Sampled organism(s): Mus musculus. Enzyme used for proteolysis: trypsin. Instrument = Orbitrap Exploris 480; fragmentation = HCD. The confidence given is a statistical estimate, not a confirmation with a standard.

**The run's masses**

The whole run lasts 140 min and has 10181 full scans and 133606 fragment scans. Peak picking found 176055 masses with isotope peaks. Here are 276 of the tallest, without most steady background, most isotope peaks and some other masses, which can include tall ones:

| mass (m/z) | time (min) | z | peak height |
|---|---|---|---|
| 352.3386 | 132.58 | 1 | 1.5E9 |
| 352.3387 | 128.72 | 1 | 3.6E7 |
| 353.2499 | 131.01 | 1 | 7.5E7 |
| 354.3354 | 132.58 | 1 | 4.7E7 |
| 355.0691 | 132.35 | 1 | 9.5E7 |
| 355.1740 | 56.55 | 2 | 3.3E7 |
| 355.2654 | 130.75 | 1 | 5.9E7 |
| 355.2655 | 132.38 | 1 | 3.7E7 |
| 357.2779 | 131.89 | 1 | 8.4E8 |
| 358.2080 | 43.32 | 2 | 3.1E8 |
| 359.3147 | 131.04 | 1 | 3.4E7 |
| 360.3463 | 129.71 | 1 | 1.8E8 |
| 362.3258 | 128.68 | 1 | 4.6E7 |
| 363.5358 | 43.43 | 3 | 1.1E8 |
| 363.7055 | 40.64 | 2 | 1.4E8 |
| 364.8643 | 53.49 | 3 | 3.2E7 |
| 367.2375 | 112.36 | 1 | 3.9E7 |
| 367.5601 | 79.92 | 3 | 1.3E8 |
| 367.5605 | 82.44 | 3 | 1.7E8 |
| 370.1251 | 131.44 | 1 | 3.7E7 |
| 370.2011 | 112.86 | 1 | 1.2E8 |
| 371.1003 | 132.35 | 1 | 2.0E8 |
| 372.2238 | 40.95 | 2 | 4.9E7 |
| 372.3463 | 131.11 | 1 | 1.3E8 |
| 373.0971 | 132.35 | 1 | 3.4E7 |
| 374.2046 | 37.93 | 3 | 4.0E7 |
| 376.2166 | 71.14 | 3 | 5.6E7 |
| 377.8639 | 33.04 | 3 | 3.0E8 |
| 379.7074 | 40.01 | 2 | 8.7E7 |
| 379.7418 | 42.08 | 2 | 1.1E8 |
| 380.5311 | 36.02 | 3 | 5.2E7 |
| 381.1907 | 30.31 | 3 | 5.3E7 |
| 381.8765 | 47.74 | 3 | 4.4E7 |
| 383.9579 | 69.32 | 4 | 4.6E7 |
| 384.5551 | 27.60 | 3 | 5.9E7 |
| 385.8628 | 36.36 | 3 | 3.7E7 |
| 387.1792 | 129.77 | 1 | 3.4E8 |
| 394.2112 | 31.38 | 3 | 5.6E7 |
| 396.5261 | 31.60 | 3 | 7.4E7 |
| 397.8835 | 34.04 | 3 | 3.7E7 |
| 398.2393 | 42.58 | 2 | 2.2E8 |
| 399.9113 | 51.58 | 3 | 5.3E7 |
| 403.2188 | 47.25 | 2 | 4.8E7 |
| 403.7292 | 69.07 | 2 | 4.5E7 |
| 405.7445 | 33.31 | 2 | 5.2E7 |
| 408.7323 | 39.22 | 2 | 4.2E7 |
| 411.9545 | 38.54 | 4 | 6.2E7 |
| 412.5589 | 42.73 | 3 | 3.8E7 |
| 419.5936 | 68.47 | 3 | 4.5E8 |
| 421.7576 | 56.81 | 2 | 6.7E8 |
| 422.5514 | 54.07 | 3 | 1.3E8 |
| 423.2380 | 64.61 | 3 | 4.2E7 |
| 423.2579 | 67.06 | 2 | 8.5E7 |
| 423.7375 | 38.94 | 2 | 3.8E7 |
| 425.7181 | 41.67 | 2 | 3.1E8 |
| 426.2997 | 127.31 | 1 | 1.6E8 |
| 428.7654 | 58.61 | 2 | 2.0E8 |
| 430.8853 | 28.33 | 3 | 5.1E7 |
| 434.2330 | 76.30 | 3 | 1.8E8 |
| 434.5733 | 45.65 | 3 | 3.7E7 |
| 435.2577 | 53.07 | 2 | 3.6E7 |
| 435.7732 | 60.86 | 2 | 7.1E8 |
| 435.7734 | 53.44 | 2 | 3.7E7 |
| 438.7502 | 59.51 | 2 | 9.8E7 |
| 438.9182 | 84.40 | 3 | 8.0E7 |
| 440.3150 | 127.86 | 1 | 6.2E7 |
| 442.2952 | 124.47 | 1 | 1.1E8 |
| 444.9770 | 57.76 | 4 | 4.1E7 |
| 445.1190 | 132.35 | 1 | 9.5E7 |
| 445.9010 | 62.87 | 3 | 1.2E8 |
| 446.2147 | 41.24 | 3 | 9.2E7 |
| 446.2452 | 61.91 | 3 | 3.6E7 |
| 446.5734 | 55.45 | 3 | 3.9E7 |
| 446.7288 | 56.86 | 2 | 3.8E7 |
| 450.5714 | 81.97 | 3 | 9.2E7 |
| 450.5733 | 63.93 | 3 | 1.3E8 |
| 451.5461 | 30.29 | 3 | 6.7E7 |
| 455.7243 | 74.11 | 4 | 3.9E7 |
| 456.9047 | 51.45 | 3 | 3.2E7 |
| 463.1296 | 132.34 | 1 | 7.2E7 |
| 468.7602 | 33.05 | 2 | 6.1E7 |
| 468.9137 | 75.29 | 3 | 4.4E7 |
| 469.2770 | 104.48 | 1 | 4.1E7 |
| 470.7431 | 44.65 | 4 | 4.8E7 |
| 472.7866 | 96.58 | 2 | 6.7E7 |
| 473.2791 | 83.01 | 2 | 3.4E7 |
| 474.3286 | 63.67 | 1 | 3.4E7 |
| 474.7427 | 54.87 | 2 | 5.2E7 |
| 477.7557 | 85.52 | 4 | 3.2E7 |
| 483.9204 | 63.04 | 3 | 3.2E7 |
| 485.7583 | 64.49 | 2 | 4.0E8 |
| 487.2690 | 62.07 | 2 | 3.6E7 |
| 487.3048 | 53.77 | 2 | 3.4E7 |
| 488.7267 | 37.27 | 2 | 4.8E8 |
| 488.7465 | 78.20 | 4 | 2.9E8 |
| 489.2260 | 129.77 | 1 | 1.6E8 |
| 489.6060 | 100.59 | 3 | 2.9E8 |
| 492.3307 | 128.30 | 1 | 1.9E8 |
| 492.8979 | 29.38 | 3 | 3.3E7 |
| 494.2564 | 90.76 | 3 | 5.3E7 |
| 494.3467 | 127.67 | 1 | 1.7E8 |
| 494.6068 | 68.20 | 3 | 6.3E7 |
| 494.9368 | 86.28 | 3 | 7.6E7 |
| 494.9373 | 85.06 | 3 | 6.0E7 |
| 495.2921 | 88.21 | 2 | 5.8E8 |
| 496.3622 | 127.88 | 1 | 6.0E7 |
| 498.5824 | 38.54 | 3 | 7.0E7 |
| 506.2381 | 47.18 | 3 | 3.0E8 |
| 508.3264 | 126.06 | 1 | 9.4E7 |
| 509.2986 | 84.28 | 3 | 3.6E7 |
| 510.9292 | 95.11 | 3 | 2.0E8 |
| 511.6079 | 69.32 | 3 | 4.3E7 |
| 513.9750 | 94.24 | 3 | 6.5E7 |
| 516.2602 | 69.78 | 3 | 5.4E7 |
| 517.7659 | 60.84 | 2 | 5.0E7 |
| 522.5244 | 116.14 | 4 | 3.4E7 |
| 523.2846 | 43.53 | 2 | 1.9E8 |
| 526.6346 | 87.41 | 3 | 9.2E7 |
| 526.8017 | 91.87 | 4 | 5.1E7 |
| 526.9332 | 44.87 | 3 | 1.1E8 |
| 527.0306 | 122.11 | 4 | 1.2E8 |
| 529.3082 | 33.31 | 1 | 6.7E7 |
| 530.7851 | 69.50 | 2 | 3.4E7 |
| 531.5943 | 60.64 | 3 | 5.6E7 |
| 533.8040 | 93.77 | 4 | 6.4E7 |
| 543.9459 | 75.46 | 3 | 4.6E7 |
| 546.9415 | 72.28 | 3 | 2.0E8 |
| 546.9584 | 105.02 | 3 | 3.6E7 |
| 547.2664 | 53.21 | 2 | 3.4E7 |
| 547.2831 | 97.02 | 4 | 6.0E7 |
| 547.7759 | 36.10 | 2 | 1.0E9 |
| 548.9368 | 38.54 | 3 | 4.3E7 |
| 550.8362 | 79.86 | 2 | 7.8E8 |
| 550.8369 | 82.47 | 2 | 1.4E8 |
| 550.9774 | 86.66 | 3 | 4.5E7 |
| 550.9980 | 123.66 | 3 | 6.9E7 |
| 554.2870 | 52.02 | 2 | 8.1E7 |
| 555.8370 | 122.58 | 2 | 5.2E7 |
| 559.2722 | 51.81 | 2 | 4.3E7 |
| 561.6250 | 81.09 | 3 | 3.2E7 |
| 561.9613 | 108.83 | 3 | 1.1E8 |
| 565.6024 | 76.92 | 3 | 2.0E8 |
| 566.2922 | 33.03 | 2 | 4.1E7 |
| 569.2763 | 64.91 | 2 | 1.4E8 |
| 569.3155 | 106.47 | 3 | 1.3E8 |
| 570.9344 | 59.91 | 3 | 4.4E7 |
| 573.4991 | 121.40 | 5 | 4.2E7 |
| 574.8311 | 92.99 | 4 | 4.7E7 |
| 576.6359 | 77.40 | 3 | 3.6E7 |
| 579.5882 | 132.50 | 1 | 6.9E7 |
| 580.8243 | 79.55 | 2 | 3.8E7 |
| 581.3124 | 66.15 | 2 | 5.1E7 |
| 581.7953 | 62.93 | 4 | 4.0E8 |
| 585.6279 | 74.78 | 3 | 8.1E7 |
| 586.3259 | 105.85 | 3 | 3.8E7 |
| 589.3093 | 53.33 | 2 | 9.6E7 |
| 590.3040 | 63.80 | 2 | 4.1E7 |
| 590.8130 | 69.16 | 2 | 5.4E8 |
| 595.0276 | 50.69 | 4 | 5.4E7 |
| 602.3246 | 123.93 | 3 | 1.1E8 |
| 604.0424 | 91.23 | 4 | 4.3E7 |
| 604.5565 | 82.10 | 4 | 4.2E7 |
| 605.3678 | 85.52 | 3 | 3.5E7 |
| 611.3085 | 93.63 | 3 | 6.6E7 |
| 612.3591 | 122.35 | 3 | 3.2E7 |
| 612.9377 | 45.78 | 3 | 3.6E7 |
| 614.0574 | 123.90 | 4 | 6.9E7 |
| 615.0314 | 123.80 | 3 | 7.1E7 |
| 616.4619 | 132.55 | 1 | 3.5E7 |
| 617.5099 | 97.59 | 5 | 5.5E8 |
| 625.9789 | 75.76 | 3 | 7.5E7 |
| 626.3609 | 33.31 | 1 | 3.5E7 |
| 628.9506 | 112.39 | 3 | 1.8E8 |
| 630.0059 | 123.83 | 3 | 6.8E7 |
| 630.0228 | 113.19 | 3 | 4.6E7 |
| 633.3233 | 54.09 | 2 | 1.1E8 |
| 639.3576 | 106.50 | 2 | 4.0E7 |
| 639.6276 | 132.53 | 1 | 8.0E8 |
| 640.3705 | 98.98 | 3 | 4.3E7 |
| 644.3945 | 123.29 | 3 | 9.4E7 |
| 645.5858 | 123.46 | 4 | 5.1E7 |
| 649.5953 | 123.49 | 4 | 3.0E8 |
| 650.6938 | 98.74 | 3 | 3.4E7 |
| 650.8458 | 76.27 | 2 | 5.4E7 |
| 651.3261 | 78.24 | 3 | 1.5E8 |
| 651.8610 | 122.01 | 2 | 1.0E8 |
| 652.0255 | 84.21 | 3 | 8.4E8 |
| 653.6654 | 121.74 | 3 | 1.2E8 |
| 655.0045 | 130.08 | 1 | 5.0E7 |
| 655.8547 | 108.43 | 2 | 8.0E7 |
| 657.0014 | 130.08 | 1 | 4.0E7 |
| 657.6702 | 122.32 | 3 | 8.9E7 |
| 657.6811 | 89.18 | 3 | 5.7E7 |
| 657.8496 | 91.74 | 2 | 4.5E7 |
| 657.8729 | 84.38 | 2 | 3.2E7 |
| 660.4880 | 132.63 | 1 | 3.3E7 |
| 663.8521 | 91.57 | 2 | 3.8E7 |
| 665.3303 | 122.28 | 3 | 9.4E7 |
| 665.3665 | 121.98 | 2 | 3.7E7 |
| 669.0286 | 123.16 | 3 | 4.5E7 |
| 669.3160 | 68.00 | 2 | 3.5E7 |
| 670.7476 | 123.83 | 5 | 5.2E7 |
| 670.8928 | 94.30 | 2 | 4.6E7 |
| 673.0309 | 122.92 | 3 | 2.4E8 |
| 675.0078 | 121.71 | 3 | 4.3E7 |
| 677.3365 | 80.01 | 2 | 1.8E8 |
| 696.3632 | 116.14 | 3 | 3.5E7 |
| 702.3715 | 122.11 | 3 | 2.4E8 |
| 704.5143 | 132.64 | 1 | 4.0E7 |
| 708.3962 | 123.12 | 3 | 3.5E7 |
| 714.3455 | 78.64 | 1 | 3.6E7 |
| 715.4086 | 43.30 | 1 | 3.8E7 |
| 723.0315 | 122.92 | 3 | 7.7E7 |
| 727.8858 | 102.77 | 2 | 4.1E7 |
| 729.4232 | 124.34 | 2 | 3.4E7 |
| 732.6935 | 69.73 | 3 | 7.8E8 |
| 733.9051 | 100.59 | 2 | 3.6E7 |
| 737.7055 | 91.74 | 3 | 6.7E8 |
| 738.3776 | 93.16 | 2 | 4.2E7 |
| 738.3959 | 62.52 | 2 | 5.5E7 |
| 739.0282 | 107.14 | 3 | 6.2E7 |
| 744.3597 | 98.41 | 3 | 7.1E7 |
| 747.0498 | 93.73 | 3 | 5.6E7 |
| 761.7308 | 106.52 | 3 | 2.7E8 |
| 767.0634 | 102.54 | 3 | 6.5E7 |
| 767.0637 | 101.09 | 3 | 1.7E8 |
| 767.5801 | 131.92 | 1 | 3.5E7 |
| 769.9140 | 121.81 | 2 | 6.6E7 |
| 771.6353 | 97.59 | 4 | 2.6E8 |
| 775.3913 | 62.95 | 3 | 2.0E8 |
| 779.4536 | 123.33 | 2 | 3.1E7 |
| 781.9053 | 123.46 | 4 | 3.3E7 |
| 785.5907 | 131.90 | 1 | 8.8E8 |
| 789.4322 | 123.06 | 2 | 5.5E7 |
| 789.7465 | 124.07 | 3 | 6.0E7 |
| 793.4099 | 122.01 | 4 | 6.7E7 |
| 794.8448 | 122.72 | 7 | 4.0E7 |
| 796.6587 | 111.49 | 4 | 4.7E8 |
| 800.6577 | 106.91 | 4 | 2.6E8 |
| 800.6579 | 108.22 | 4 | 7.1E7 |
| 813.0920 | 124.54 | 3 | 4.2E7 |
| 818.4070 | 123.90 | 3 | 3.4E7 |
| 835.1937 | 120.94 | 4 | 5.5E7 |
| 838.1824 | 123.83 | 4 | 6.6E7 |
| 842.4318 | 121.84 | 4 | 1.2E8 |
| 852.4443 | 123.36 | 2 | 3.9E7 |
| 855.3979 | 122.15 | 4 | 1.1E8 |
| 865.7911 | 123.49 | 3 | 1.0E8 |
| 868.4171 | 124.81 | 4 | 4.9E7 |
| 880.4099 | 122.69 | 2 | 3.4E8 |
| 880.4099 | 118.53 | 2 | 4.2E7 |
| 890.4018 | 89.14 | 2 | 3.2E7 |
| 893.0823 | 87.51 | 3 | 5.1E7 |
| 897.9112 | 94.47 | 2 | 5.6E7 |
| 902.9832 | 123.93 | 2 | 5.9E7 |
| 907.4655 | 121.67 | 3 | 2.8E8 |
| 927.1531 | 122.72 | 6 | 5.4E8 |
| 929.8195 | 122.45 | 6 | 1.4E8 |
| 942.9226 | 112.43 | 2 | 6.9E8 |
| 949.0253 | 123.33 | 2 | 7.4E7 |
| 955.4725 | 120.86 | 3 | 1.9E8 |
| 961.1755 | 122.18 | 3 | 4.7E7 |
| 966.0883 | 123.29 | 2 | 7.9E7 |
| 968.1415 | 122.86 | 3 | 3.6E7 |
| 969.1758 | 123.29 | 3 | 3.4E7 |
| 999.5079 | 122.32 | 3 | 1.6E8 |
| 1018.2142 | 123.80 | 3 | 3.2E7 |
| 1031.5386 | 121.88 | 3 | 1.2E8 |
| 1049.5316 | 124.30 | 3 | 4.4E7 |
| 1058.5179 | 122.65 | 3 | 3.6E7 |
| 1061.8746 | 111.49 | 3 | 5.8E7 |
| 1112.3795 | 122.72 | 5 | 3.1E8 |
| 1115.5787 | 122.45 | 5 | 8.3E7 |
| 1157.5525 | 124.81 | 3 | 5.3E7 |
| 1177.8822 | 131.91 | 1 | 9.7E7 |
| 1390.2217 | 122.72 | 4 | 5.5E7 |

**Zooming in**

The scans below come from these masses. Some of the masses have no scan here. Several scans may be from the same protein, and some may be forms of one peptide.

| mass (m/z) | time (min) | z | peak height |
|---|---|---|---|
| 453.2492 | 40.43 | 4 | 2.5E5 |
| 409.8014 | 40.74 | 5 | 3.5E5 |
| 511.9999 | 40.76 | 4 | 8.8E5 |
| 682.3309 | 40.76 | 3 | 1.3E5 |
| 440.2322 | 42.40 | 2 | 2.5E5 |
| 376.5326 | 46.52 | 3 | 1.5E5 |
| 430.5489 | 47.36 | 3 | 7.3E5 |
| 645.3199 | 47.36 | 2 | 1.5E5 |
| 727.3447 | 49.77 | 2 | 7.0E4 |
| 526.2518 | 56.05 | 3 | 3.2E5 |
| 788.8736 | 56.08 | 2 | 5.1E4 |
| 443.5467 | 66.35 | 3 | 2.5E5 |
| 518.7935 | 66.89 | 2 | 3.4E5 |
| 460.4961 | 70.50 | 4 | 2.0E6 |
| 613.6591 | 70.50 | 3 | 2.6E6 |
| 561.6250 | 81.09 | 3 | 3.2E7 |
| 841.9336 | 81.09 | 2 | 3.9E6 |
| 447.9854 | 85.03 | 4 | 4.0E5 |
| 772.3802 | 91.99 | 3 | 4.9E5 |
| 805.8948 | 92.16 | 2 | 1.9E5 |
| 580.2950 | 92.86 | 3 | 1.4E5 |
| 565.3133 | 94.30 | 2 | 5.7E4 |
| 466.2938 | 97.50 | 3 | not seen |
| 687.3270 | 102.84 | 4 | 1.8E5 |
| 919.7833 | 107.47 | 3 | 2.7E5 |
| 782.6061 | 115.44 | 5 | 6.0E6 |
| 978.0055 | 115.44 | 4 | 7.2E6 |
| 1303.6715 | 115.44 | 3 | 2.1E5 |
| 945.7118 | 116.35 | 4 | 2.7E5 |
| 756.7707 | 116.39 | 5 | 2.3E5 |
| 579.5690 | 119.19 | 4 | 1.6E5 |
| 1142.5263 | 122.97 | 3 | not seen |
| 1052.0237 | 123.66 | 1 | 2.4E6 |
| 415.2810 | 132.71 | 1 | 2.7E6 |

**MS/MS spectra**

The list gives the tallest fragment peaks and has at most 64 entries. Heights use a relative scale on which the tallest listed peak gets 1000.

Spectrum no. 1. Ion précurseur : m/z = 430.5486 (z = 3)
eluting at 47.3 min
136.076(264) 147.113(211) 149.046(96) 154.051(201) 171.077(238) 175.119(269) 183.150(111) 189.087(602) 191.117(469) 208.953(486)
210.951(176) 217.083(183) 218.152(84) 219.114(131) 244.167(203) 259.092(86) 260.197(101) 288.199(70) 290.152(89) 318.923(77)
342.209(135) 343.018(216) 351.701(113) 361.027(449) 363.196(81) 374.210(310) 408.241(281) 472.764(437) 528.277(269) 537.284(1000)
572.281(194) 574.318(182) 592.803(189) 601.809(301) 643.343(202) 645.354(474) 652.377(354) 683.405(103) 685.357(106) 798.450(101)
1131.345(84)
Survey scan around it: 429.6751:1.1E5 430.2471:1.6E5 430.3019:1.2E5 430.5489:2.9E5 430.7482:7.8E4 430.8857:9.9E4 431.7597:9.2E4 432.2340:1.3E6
Peak assignments: 175.119 (y1 +R); 351.701 (y5 2+); 408.241 (y6 2+ +L); 472.764 (y7 2+ +E); 537.284 (y8 2+ +E); 601.809 (y9 2+ +E); 217.083 (b2 +SE); 572.281 (y4-NH3); 685.357 (y5-NH3); 798.450 (y6-NH3); 528.277 (y8-H2O 2+); 592.803 (y9-H2O 2+); 189.087 (a2); 259.092 (int(EE))
Peptide candidates:
#1 SEEELLERER (firm)
Source protein: SH3 and PX domain-containing protein 2B (Sh3pxd2b, A2AAY5)

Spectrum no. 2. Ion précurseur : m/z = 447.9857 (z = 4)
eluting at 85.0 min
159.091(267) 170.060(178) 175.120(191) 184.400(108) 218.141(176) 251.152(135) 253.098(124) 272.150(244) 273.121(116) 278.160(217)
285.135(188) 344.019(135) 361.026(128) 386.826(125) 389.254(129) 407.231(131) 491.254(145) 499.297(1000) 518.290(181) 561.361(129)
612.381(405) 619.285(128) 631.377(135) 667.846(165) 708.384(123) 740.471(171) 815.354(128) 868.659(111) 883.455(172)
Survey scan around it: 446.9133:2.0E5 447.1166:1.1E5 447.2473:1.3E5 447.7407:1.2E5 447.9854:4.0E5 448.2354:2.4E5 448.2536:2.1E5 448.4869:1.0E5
Peak assignments: 175.120 (y1 +R); 499.297 (y4 +PNI); 612.381 (y5 +I); 740.471 (y6 +K); 667.846 (y11 2+); 491.254 (y12 3+ +H); 815.354 (b7)
Peptide candidates:
#1 AVFHMDNAYKIPNIR (firm)
Source protein: Xanthine dehydrogenase/oxidase (Xdh, Q00519)

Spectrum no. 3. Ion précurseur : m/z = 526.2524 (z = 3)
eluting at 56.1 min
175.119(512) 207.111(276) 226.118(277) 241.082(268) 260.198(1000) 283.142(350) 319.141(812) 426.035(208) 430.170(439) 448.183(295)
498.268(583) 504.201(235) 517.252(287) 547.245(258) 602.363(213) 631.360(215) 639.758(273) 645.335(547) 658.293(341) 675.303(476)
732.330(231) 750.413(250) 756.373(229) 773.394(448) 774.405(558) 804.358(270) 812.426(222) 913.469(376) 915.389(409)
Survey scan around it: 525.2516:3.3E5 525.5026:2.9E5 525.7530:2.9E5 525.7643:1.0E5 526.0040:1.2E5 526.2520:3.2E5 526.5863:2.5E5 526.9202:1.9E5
Peak assignments: 319.141 (y2 +HY); 448.183 (y3 +E); 547.245 (y4 +V); 675.303 (y5 +Q); 804.358 (y6 +E); 498.268 (b5); 645.335 (b6 +F); 773.394 (b7 +Q); 430.170 (y3-H2O); 915.389 (y7-NH3); 756.373 (b7-NH3); 283.142 (int(PGQ))
Peptide candidates:
#1 KPGQSFQEQVEHY (firm)
Source protein: U2 snRNP-associated SURP motif-containing protein (U2surp, Q6NV83)

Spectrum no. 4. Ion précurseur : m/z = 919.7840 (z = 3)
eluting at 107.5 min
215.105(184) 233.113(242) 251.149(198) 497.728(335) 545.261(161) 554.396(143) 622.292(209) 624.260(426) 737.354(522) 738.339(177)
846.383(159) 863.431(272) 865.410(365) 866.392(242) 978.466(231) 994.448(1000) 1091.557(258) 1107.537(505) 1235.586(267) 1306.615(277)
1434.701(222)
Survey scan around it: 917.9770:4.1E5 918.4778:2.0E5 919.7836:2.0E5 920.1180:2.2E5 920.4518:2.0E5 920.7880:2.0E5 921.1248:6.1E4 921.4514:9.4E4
Peak assignments: 233.113 (y2 +VD); 251.149 (b2 +LH); 624.260 (b5 +DEE); 737.354 (b6 +I); 865.410 (b7 +Q); 994.448 (b8 +E); 497.728 (b8 2+); 1107.537 (b9 +L); 1235.586 (b10 +Q); 1306.615 (b11 +A); 1434.701 (b12 +Q); 215.105 (y2-H2O); 545.261 (b9-H2O 2+)
Peptide candidates:
#1 LHDEEIQELQAQIQEQHVQIDVD (good)
Source protein: Vimentin (Vim, P20152)

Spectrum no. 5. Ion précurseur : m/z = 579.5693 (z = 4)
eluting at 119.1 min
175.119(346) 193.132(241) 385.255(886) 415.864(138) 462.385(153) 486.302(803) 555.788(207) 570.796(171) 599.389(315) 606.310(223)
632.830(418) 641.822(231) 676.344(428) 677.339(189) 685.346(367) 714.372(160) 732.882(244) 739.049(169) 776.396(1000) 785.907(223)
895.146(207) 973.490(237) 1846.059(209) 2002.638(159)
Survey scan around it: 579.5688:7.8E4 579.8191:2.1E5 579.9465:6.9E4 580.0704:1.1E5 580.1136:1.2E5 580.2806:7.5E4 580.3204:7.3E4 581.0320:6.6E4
Peak assignments: 175.119 (y1 +R); 385.255 (y3 +PL); 193.132 (y3 2+); 486.302 (y4 +T); 599.389 (y5 +L); 555.788 (b10 2+); 606.310 (b11 2+ +T); 641.822 (b12 2+ +A); 685.346 (b13 2+ +S); 714.372 (b20 3+); 632.830 (b12-H2O 2+); 676.344 (b13-H2O 2+); 732.882 (b14-H2O 2+); 776.396 (b15-H2O 2+)
Peptide candidates:
#1 LGAAERDFIHTASLSFLTPLR (good)
Source protein: Endophilin-B2 (Sh3glb2, Q8R3V5)

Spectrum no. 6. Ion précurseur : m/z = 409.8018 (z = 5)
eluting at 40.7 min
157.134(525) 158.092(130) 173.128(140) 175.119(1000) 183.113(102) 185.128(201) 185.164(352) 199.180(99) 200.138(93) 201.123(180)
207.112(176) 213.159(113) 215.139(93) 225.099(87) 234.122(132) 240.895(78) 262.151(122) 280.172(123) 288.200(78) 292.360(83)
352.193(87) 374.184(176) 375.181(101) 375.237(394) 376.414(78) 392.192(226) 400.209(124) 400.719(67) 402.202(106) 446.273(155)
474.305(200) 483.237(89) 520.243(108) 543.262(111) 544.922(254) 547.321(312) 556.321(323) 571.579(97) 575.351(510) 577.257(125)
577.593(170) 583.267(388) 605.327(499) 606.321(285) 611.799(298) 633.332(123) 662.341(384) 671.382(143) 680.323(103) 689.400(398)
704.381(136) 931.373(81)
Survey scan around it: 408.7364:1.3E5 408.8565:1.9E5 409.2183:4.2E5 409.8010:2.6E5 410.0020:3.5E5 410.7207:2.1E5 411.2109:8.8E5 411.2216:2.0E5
Peak assignments: 175.119 (y1 +R); 262.151 (y2 +S); 375.237 (y3 +L); 446.273 (y4 +A); 547.321 (y5 +T); 662.341 (y6 +D); 400.209 (y7 2+ +H); 543.262 (y11 2+); 611.799 (y12 2+ +H); 680.323 (y13 2+ +H); 544.922 (y16 3+ +GES); 583.267 (y17 3+ +D); 185.128 (b2 +AL); 158.092 (y1-NH3); 157.134 (a2); 173.128 (int(LS-CO)); 183.113 (int(LS-H2O)); 201.123 (int(LS)); 225.099 (int(SH))
Peptide candidates:
#1 ALLDGESHHAAGSHDTALSR (firm)
Source protein: SH3 and PX domain-containing protein 2B (Sh3pxd2b, A2AAY5)

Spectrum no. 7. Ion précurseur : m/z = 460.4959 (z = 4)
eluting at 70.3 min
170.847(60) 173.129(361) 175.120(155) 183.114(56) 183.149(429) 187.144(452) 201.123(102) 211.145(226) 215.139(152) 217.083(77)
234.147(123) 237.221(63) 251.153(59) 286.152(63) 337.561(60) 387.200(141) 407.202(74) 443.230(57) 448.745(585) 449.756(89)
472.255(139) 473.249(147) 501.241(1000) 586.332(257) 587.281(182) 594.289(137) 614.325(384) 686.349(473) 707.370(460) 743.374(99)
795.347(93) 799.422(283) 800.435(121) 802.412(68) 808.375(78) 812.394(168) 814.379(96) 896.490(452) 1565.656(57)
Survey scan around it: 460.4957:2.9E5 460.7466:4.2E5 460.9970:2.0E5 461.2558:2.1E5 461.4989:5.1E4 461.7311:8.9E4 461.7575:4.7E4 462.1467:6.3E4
Peak assignments: 234.147 (y2 +SK); 472.255 (y4 +TH); 587.281 (y5 +D); 686.349 (y6 +V); 799.422 (y7 +L); 896.490 (y8 +P); 448.745 (y8 2+); 286.152 (b2 +RE); 387.200 (b3 +T); 501.241 (b4 +N); 614.325 (b5 +L); 743.374 (b6 +E); 812.394 (b7-H2O); 473.249 (a4); 586.332 (a5); 173.129 (int(SL-CO)); 183.114 (int(SL-H2O)); 183.149 (int(LP-CO)); 201.123 (int(SL)); 211.145 (int(LP)); 217.083 (int(ES))
Peptide candidates:
#1 RETNLESLPLVDTHSK (firm)
Source protein: Vimentin (Vim, P20152)

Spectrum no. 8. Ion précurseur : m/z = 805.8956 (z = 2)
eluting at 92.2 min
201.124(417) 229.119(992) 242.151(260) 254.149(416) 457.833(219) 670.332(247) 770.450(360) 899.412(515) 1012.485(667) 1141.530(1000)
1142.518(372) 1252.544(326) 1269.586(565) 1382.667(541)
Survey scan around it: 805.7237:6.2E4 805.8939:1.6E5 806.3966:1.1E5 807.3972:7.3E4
Peak assignments: 670.332 (y5); 1012.485 (y8 +LND); 1141.530 (y9 +E); 1269.586 (y10 +Q); 1382.667 (y11 +L); 229.119 (b2 +VE); 201.124 (a2); 242.151 (int(LQ))
Peptide candidates:
#1 VELQELNDRFANY (firm)
Source protein: Vimentin (Vim, P20152) (or a close relative)

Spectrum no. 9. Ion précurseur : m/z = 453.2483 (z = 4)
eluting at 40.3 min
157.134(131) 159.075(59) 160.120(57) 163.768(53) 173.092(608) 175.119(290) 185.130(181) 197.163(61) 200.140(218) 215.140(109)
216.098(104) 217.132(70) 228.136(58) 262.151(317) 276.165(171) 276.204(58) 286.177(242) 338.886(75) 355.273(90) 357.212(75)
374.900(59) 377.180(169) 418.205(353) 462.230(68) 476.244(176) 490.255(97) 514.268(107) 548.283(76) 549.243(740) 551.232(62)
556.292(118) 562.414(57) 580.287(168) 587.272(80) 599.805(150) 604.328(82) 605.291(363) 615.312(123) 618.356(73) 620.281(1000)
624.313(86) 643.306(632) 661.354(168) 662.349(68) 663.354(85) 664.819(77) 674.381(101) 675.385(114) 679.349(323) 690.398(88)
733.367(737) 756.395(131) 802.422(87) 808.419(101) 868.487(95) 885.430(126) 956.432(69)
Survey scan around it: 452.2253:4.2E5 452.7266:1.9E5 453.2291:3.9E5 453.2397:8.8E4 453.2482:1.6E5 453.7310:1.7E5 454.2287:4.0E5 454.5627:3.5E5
Peak assignments: 490.255 (y4); 618.356 (y5 +K); 868.487 (y7 +HL); 556.292 (y9 2+ +DQ); 599.805 (y10 2+ +S); 355.273 (b3 +KLI); 357.212 (y3-H2O)
Peptide candidates:
#1 KLIQESDQHLKDVEK (tentative)
Source protein: Transcription elongation regulator 1 (Tcerg1, Q8CGF7), if the peptide is right
Likely co-fragmented peptide: TALAMGADR/2 at m/z 453.23, with 173.092 (b2); 175.119 (y1); 286.177 (b3); 418.205 (y4); 620.281 (y6); 733.367 (y7)

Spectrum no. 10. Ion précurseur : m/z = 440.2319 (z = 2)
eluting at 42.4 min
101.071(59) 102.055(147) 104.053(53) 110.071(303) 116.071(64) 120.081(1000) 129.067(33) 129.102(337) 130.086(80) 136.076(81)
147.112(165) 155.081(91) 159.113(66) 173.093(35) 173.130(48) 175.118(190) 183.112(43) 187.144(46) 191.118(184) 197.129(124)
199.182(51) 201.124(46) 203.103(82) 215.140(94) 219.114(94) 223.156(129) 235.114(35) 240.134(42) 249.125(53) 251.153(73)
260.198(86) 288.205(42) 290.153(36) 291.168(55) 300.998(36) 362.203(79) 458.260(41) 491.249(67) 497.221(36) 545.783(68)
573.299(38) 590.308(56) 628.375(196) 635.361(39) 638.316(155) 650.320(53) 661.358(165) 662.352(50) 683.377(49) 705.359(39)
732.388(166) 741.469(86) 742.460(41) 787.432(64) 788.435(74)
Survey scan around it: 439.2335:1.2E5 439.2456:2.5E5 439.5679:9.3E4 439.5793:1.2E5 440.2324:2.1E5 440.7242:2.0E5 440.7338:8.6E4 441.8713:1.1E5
Peak assignments: 147.112 (y1 +K); 260.198 (y2 +L); 590.308 (y5 +NTD); 661.358 (y6 +A); 732.388 (y7 +A); 219.114 (b2 +FA); 290.153 (b3 +A); 129.102 (y1-H2O); 130.086 (y1-NH3); 458.260 (y4-H2O); 191.118 (a2); 120.081 (immonium F)
Peptide candidates:
#1 FAANTDLK (fair)
Source protein: ADP-dependent glucokinase (Adpgk, Q8VDL4), if the peptide is right

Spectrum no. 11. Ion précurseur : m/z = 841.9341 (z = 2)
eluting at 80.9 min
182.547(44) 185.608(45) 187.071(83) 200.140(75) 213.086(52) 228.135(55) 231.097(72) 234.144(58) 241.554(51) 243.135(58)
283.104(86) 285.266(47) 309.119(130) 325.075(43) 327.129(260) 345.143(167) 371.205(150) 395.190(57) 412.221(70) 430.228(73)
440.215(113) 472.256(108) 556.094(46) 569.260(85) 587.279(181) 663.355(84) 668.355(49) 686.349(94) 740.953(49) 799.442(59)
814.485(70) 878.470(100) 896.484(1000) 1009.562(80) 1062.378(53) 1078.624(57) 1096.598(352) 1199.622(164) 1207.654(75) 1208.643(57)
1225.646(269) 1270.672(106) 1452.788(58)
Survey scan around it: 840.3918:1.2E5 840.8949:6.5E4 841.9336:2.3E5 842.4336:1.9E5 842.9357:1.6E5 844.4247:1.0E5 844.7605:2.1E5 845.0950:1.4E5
Relative to scan 7, this peptide measures about 156.10 Da lighter. Shared peaks include that scan's y2, y4, y6 and y8. Shifted by that mass: scan 7's b3 to 231.097 (b2 here), b4 to 345.143 (b3 here), b6 to 587.279 (b5 here).
Peak assignments: 234.144 (y2 +SK); 371.205 (y3 +H); 472.256 (y4 +T); 686.349 (y6 +VD); 799.442 (y7 +L); 896.484 (y8 +P); 1009.562 (y9 +L); 1225.646 (y11 +ES); 1452.788 (y13 +NL); 231.097 (b2 +ET); 345.143 (b3 +N); 587.279 (b5 +LE); 1096.598 (b10); 878.470 (y8-H2O); 1207.654 (y11-H2O); 213.086 (b2-H2O); 327.129 (b3-H2O); 440.215 (b4-H2O); 569.260 (b5-H2O); 200.140 (int(NL-CO)); 228.135 (int(NL)); 243.135 (int(LE))
Peptide candidates:
#1 ETNLESLPLVDTHSK (firm)
Source protein: Vimentin (Vim, P20152)

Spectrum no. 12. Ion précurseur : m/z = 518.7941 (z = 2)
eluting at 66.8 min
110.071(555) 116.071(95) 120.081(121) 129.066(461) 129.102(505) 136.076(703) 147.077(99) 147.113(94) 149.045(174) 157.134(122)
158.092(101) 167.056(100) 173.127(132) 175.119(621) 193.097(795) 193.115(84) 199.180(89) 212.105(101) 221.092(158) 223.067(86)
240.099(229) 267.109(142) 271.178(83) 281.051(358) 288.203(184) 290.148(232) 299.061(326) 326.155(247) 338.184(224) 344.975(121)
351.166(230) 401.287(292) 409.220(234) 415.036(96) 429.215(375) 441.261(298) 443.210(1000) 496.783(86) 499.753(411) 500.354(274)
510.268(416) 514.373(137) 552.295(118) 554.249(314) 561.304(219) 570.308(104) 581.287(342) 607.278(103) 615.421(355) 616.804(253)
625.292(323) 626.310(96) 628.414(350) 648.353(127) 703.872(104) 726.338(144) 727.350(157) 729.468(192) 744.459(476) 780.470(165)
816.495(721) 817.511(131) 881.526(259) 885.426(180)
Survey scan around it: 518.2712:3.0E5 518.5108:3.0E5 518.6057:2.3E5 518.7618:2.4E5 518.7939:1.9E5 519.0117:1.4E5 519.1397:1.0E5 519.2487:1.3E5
Peak assignments: 175.119 (y1 +R); 288.203 (y2 +L); 401.287 (y3 +L); 500.354 (y4 +V); 628.414 (y5 +Q); 729.468 (y6 +T); 816.495 (y7 +S); 221.092 (b2 +GY); 158.092 (y1-NH3); 271.178 (y2-NH3); 193.097 (a2); 136.076 (immonium Y)
Peptide candidates:
#1 GYSTQVLLR (firm)
Source protein: Ectonucleoside triphosphate diphosphohydrolase 2 (Entpd2, O55026)
Likely co-fragmented peptide: RHEMPPHIYAITDTAYR/4 at m/z 518.51, with 338.184 (y2); 409.220 (y3); 510.268 (y4); 554.249 (b4); 625.292 (y5); 726.338 (y6)

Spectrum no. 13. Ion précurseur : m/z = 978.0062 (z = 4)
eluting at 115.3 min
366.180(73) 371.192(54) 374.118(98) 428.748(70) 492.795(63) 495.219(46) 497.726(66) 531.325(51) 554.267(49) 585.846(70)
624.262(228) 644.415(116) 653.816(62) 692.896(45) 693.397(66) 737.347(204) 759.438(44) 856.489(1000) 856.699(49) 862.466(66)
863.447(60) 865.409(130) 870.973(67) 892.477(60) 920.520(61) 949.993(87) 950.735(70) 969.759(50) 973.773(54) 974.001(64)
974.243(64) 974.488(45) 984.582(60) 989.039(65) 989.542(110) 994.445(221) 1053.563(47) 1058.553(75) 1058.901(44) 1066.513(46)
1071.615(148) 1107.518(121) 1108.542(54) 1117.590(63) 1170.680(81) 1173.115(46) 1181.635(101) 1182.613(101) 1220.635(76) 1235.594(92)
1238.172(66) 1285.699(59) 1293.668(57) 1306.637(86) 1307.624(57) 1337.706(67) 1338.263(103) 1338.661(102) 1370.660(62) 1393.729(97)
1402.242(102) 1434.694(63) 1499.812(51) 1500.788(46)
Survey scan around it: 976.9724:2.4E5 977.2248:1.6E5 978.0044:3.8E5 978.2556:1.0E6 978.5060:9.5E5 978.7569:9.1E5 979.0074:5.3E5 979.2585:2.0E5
Compared with scan 4, the neutral mass is about 1151.67 Da heavier. Shared peaks include scan 4's b6, b7, b8, b8 2+, b9, b10, b11 and b12.
Peak assignments: 531.325 (y5); 644.415 (y6 +L); 759.438 (y7 +D); 856.489 (y8 +P); 428.748 (y8 2+); 984.582 (y9 +K); 492.795 (y9 2+); 1071.615 (y10 +S); 1170.680 (y11 +V); 585.846 (y11 2+); 1285.699 (y12 +D); 692.896 (y13 2+ +V); 1499.812 (y14 +D); 870.973 (y16 2+ +QI); 920.520 (y17 2+ +V); 989.039 (y18 2+ +H); 1117.590 (y20 2+ +EQ); 1181.635 (y21 2+ +Q); 1238.172 (y22 2+ +I); 1337.706 (y24 2+ +AQ); 366.180 (b3 +LHD); 495.219 (b4 +E); 624.262 (b5 +E); 737.347 (b6 +I); 865.409 (b7 +Q); 994.445 (b8 +E); 497.726 (b8 2+); 1107.518 (b9 +L); 554.267 (b9 2+); 1235.594 (b10 +Q); 1306.637 (b11 +A); 653.816 (b11 2+); 1434.694 (b12 +Q); 862.466 (y16-NH3 2+); 1173.115 (y21-NH3 2+); 1293.668 (y23-NH3 2+); 371.192 (int(EIQ)); 374.118 (int(DEE)); 693.397 (y13 2+ M+1); 989.542 (y18 2+ M+1)
Peptide candidates:
#1 LHDEEIQELQAQIQEQHVQIDVDVSKPDLTAALR (firm)
Source protein: Vimentin (Vim, P20152)

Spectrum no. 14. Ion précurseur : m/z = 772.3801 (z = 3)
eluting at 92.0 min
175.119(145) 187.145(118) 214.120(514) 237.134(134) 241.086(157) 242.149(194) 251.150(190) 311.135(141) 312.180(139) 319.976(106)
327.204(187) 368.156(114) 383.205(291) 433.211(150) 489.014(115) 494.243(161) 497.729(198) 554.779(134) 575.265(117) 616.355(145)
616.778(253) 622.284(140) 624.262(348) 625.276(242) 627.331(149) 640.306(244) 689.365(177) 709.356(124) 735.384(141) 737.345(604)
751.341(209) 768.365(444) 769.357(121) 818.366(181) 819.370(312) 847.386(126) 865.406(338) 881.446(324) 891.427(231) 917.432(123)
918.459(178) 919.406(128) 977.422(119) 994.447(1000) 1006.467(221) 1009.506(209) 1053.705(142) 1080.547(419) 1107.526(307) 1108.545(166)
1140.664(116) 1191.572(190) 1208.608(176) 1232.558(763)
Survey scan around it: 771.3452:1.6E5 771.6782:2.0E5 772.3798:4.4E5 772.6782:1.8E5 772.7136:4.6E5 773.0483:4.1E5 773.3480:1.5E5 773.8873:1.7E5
Relative to scan 4, the neutral mass is about 442.21 Da lighter. Shared peaks include that scan's b2, b5, b6, b7, b8, b8 2+ and b9.
Peak assignments: 383.205 (y3 +HVQ); 640.306 (y5 +EQ); 768.365 (y6 +Q); 881.446 (y7 +I); 1009.506 (y8 +Q); 1080.547 (y9 +A); 1208.608 (y10 +Q); 251.150 (b2 +LH); 624.262 (b5 +DEE); 737.345 (b6 +I); 865.406 (b7 +Q); 433.211 (b7 2+); 994.447 (b8 +E); 497.729 (b8 2+); 1107.526 (b9 +L); 494.243 (y4-NH3); 751.341 (y6-NH3); 1191.572 (y10-NH3); 847.386 (b7-H2O); 977.422 (b8-NH3); 709.356 (a6); 237.134 (int(HV)); 242.149 (int(IQ))
Peptide candidates:
#1 LHDEEIQELQAQIQEQHVQ (firm)
Source protein: Vimentin (Vim, P20152)

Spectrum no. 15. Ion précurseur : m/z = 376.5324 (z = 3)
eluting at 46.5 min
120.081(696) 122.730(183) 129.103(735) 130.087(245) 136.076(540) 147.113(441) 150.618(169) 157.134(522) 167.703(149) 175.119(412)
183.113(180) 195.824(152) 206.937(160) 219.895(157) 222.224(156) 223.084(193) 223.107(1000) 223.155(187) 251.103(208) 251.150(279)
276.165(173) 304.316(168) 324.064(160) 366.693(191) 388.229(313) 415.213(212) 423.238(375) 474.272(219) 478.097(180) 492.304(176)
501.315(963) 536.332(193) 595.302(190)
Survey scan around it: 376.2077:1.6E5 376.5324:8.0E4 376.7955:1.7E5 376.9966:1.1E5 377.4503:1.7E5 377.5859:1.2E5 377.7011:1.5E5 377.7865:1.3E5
Peak assignments: -
Peptide candidates: no peptide assigned

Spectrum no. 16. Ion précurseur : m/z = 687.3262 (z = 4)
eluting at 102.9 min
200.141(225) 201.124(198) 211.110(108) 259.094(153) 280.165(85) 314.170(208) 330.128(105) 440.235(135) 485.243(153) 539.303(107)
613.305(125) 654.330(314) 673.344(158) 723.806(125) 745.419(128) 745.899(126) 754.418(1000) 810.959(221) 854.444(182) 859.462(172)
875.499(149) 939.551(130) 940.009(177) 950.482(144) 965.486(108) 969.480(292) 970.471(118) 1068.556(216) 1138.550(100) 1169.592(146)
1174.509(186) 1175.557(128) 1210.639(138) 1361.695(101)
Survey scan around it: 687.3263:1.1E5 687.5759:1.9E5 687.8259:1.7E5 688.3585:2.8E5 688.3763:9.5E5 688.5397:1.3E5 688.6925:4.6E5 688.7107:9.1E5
Peak assignments: 440.235 (y4); 539.303 (y5 +V); 654.330 (y6 +D); 854.444 (y8 +SL); 969.480 (y9 +D); 485.243 (y9 2+); 1068.556 (y10 +V); 1169.592 (y11 +T); 211.110 (b2-NH3); 723.806 (b12-H2O 2+); 200.141 (a2)
Peptide candidates:
#1 QVFDSLHM[+15.9949]DPYDLTVDSLDVHAGR (good)
Source protein: AMP deaminase 3 (Ampd3, O08739)

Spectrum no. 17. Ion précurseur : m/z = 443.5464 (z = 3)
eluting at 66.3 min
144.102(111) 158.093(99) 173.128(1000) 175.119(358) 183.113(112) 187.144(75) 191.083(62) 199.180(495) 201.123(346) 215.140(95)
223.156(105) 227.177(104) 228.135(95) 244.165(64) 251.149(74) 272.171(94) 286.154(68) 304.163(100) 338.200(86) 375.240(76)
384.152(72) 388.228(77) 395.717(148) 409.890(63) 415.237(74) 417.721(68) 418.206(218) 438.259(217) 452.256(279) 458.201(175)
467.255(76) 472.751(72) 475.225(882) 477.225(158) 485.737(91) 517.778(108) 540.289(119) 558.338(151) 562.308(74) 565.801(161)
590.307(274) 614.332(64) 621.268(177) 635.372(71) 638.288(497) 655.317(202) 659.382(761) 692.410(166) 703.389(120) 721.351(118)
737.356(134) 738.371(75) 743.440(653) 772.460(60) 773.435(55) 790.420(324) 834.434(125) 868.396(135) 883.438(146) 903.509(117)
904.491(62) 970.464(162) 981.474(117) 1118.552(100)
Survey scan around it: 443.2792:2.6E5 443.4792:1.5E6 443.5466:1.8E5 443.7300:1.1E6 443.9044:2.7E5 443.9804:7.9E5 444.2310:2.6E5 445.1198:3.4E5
Peak assignments: 175.119 (y1 +R); 540.289 (y4 +EHV); 655.317 (y5 +D); 883.438 (y7 +DL); 970.464 (y8 +S); 485.737 (y8 2+); 228.135 (b2 +LN); 158.093 (y1-NH3); 638.288 (y5-NH3); 477.225 (y8-NH3 2+)
Peptide candidates:
#1 LNMSDLDEHVR (firm)
Source protein: AMP deaminase 3 (Ampd3, O08739)
Likely co-fragmented peptide: SLITTHHLMVYGNER/4 at m/z 443.48, with 201.123 (b2); 304.163 (y2); 418.206 (y3); 475.225 (y4); 737.356 (y6); 790.420 (b7); 868.396 (y7); 903.509 (b8); 1118.552 (y9)

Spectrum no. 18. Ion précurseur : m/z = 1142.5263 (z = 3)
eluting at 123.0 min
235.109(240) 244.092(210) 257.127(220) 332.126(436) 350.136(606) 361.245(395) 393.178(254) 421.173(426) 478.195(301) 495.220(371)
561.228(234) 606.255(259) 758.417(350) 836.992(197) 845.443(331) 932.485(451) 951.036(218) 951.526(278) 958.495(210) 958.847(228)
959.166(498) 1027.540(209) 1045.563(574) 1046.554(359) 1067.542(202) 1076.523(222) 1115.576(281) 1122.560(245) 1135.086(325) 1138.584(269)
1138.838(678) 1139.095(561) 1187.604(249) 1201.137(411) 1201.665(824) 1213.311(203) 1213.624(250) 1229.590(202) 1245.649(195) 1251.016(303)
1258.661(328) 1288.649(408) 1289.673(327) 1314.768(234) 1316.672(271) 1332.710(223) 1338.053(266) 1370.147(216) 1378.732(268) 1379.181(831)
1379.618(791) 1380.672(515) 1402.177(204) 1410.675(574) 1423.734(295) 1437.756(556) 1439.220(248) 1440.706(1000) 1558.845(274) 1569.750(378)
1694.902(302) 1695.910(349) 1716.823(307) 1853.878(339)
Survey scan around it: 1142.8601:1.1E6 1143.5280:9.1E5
Peak assignments: 361.245 (y3 +LTK); 951.526 (y8); 1440.706 (y12); 1569.750 (y13 +E); 1716.823 (y14 +F); 1853.878 (y15 +H); 1410.675 (y23 2+); 235.109 (b2 +FS); 350.136 (b3 +D); 421.173 (b4 +A); 478.195 (b5 +G); 606.255 (b6 +Q); 332.126 (b3-H2O); 393.178 (a4); 244.092 (int(DAG)); 257.127 (int(AGQ))
Peptide candidates:
#1 FSDAGQPM[+15.9949]SFVLEFHFEPNDYFTNEVLTK (good)
Source protein: Nucleosome assembly protein 1-like 1 (Nap1l1, P28656)

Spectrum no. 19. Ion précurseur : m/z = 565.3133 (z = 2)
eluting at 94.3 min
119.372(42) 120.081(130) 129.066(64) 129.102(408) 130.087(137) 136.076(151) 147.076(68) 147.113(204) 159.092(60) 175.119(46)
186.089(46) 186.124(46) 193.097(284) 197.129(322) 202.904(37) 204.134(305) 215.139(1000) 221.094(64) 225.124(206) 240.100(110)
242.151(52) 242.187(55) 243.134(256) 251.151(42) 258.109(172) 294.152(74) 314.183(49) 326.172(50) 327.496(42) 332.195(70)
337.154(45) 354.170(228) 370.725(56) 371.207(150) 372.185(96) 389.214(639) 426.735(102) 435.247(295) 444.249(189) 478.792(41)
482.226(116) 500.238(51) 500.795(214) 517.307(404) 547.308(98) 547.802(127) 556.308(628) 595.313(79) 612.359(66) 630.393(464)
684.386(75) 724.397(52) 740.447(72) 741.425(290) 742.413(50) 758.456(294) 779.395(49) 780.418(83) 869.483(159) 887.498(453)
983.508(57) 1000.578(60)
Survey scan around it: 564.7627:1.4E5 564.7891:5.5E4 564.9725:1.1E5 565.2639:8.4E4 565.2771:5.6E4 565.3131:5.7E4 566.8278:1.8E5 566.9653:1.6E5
Peak assignments: 147.113 (y1 +K); 204.134 (y2 +G); 332.195 (y3 +Q); 389.214 (y4 +G); 517.307 (y5 +K); 630.393 (y6 +L); 758.456 (y7 +Q); 887.498 (y8 +E); 444.249 (y8 2+); 1000.578 (y9 +L); 500.795 (y9 2+); 243.134 (b2 +EL); 500.238 (b4 +EQ); 741.425 (b6 +LK); 371.207 (b6 2+); 983.508 (b9 +GQG); 129.102 (y1-H2O); 130.087 (y1-NH3); 186.124 (y2-H2O); 314.183 (y3-H2O); 372.185 (y4-NH3); 869.483 (y8-H2O); 435.247 (y8-H2O 2+); 225.124 (b2-H2O); 354.170 (b3-H2O); 482.226 (b4-H2O); 595.313 (b5-H2O); 724.397 (b6-NH3); 780.418 (b7-H2O); 215.139 (a2); 556.308 (parent-H2O 2+); 186.089 (int(GQ)); 240.100 (int(EQ-H2O)); 242.151 (int(QL)); 242.187 (int(LK)); 258.109 (int(EQ))
Peptide candidates:
#1 ELEQLKGQGK (firm)
Source protein: Vimentin (Vim, P20152)

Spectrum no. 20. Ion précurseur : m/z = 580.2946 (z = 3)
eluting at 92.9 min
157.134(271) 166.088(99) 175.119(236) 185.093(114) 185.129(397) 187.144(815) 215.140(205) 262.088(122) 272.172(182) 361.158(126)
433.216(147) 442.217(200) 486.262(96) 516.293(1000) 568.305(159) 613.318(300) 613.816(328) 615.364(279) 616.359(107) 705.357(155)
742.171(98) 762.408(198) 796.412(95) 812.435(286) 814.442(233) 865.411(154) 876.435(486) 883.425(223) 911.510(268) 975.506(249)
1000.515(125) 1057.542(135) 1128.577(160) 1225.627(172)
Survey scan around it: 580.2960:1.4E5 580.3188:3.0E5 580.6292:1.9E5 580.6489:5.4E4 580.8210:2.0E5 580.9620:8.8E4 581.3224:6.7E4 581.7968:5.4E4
Peak assignments: 175.119 (y1 +R); 568.305 (y4 +QQH); 814.442 (y6 +FV); 1000.515 (y7 +W); 1057.542 (y8 +G); 1128.577 (y9 +A); 1225.627 (y10 +P); 613.318 (y10 2+); 705.357 (y12 2+ +PS); 215.140 (b2 +TL); 187.144 (a2); 613.816 (y10 2+ M+1)
Peptide candidates:
#1 TLDPSPAGWFVQQHR (firm)
Source protein: Serine/threonine-protein kinase 11-interacting protein (Stk11ip, Q3TAA7)

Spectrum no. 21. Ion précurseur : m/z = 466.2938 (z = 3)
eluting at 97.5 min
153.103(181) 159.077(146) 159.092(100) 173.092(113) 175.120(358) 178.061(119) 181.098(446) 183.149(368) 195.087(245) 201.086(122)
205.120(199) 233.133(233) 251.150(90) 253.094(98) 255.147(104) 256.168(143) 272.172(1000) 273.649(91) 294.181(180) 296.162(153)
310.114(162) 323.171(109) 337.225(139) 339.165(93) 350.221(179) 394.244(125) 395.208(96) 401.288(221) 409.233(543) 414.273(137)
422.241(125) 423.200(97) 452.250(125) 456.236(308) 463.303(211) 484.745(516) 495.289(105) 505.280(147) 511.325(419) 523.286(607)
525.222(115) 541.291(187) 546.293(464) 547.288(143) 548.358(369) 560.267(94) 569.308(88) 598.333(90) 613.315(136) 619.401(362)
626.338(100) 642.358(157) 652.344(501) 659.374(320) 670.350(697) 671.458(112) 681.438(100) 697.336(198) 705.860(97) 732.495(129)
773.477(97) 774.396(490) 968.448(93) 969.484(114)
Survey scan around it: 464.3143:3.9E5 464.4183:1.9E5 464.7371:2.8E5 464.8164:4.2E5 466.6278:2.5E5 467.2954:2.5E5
Peak assignments: 414.273 (y4); 511.325 (y5 +P); 256.168 (y5 2+); 681.438 (y7 +GL); 350.221 (b3 +LVH); 463.303 (b4 +I); 773.477 (b8)
Peptide candidates:
#1 LVHIPGVGLPGPIK (good)
Source protein: Serine/threonine-protein kinase 11-interacting protein (Stk11ip, Q3TAA7)

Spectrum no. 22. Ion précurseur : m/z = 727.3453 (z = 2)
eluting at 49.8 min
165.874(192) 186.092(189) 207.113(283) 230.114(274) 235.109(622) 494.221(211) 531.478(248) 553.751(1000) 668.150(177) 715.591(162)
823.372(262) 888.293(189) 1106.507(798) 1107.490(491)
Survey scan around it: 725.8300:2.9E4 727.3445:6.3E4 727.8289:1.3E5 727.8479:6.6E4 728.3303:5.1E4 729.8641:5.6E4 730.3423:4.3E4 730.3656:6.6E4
Peak assignments: 823.372 (y8); 1106.507 (y11 +PGE); 553.751 (y11 2+); 235.109 (b2 +SF); 207.113 (a2)
Peptide candidates:
#1 SFLPGEGPGHGQDR (tentative)
Source protein: SH3 and PX domain-containing protein 2B (Sh3pxd2b, A2AAY5), if the peptide is right

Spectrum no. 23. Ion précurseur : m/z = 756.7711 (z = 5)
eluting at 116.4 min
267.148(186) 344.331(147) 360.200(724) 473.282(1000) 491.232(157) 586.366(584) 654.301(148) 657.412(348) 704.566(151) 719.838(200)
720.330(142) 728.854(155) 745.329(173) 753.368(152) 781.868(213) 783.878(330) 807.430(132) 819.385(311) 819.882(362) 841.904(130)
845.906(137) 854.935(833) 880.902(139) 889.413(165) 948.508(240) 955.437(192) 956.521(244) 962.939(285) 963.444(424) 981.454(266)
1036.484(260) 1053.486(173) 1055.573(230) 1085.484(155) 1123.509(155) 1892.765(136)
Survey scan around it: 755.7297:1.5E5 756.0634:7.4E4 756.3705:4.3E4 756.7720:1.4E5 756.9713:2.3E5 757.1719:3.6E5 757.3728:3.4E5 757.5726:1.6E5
Peak assignments: 360.200 (y3 +GQR); 473.282 (y4 +I); 586.366 (y5 +L); 657.412 (y6 +A); 956.521 (y10); 854.935 (y17 2+); 719.838 (b12 2+); 783.878 (b13 2+ +Q); 819.385 (b14 2+ +A); 962.939 (b17 2+ +ASE); 1036.484 (b18 2+ +F); 845.906 (b15-H2O 2+); 889.413 (b16-H2O 2+); 267.148 (a2); 753.368 (parent-NH3 5+); 654.301 (int(PGAQHY)); 819.882 (b14 2+ M+1); 963.444 (b17 2+ M+1)
Peptide candidates:
#1 FFSDKETFHDIAQAASEFPGAQHYVGGNAALIGQR (good)
Source protein: ADP-dependent glucokinase (Adpgk, Q8VDL4)

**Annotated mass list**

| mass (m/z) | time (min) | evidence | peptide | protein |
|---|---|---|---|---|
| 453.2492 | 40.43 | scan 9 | KLIQESDQHLKDVEK (uncertain) | Tcerg1, if the peptide is right |
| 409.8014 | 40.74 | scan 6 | ALLDGESHHAAGSHDTALSR | Sh3pxd2b |
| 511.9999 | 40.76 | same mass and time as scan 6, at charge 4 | ALLDGESHHAAGSHDTALSR | Sh3pxd2b |
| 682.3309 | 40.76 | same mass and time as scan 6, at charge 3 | ALLDGESHHAAGSHDTALSR | Sh3pxd2b |
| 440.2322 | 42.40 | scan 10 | FAANTDLK (uncertain) | Adpgk, if the peptide is right |
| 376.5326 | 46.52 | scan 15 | no label | - |
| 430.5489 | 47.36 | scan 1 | SEEELLERER | Sh3pxd2b |
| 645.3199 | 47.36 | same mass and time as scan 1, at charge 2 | SEEELLERER | Sh3pxd2b |
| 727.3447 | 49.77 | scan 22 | SFLPGEGPGHGQDR (uncertain) | Sh3pxd2b, if the peptide is right |
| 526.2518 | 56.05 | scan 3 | KPGQSFQEQVEHY | U2surp |
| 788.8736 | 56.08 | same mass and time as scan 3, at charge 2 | KPGQSFQEQVEHY | U2surp |
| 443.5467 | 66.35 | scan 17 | LNMSDLDEHVR | Ampd3 |
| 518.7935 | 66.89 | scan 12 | GYSTQVLLR | Entpd2 |
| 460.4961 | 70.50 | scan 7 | RETNLESLPLVDTHSK | Vim |
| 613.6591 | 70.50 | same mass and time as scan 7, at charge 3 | RETNLESLPLVDTHSK | Vim |
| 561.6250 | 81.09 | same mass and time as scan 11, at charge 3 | ETNLESLPLVDTHSK | Vim |
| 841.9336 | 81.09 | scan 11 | ETNLESLPLVDTHSK | Vim |
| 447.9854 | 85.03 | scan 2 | AVFHMDNAYKIPNIR | Xdh |
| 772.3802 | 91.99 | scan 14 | LHDEEIQELQAQIQEQHVQ | Vim |
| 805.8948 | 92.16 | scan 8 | VELQELNDRFANY | Vim (or a close relative) |
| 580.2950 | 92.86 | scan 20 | TLDPSPAGWFVQQHR | Stk11ip |
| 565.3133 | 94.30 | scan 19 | ELEQLKGQGK | Vim |
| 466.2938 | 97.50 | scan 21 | LVHIPGVGLPGPIK | Stk11ip |
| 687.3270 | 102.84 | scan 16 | QVFDSLHM[+15.9949]DPYDLTVDSLDVHAGR | Ampd3 |
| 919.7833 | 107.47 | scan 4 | LHDEEIQELQAQIQEQHVQIDVD | Vim |
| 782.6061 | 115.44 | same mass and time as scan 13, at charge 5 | LHDEEIQELQAQIQEQHVQIDVDVSKPDLTAALR | Vim |
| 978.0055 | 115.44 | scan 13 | LHDEEIQELQAQIQEQHVQIDVDVSKPDLTAALR | Vim |
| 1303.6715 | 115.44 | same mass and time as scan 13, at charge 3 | LHDEEIQELQAQIQEQHVQIDVDVSKPDLTAALR | Vim |
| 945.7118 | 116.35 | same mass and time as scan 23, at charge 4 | FFSDKETFHDIAQAASEFPGAQHYVGGNAALIGQR | Adpgk |
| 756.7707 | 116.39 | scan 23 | FFSDKETFHDIAQAASEFPGAQHYVGGNAALIGQR | Adpgk |
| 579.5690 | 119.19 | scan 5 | LGAAERDFIHTASLSFLTPLR | Sh3glb2 |
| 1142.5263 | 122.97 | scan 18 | FSDAGQPM[+15.9949]SFVLEFHFEPNDYFTNEVLTK | Nap1l1 |
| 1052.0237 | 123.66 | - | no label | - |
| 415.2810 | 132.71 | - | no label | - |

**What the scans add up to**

- Scans 1 and 6: 2 peptides of SH3 and PX domain-containing protein 2B (Sh3pxd2b, A2AAY5). These scans cover residues 532-541 and 676-695 of its 908 residues. Scan 22 may belong here too.
- Scans 4, 7, 8, 11, 13, 14 and 19: 7 peptides of Vimentin (Vim, P20152). These scans cover residues 105-117, 134-143, 237-270 and 424-439 of its 466 residues. 1 of the peptides could also come from a close relative.
- Scans 16 and 17: 2 peptides of AMP deaminase 3 (Ampd3, O08739). These scans cover residues 8-18 and 356-379 of its 766 residues.
- Scans 20 and 21: 2 peptides of Serine/threonine-protein kinase 11-interacting protein (Stk11ip, Q3TAA7). These scans cover residues 90-103 and 401-415 of its 1072 residues.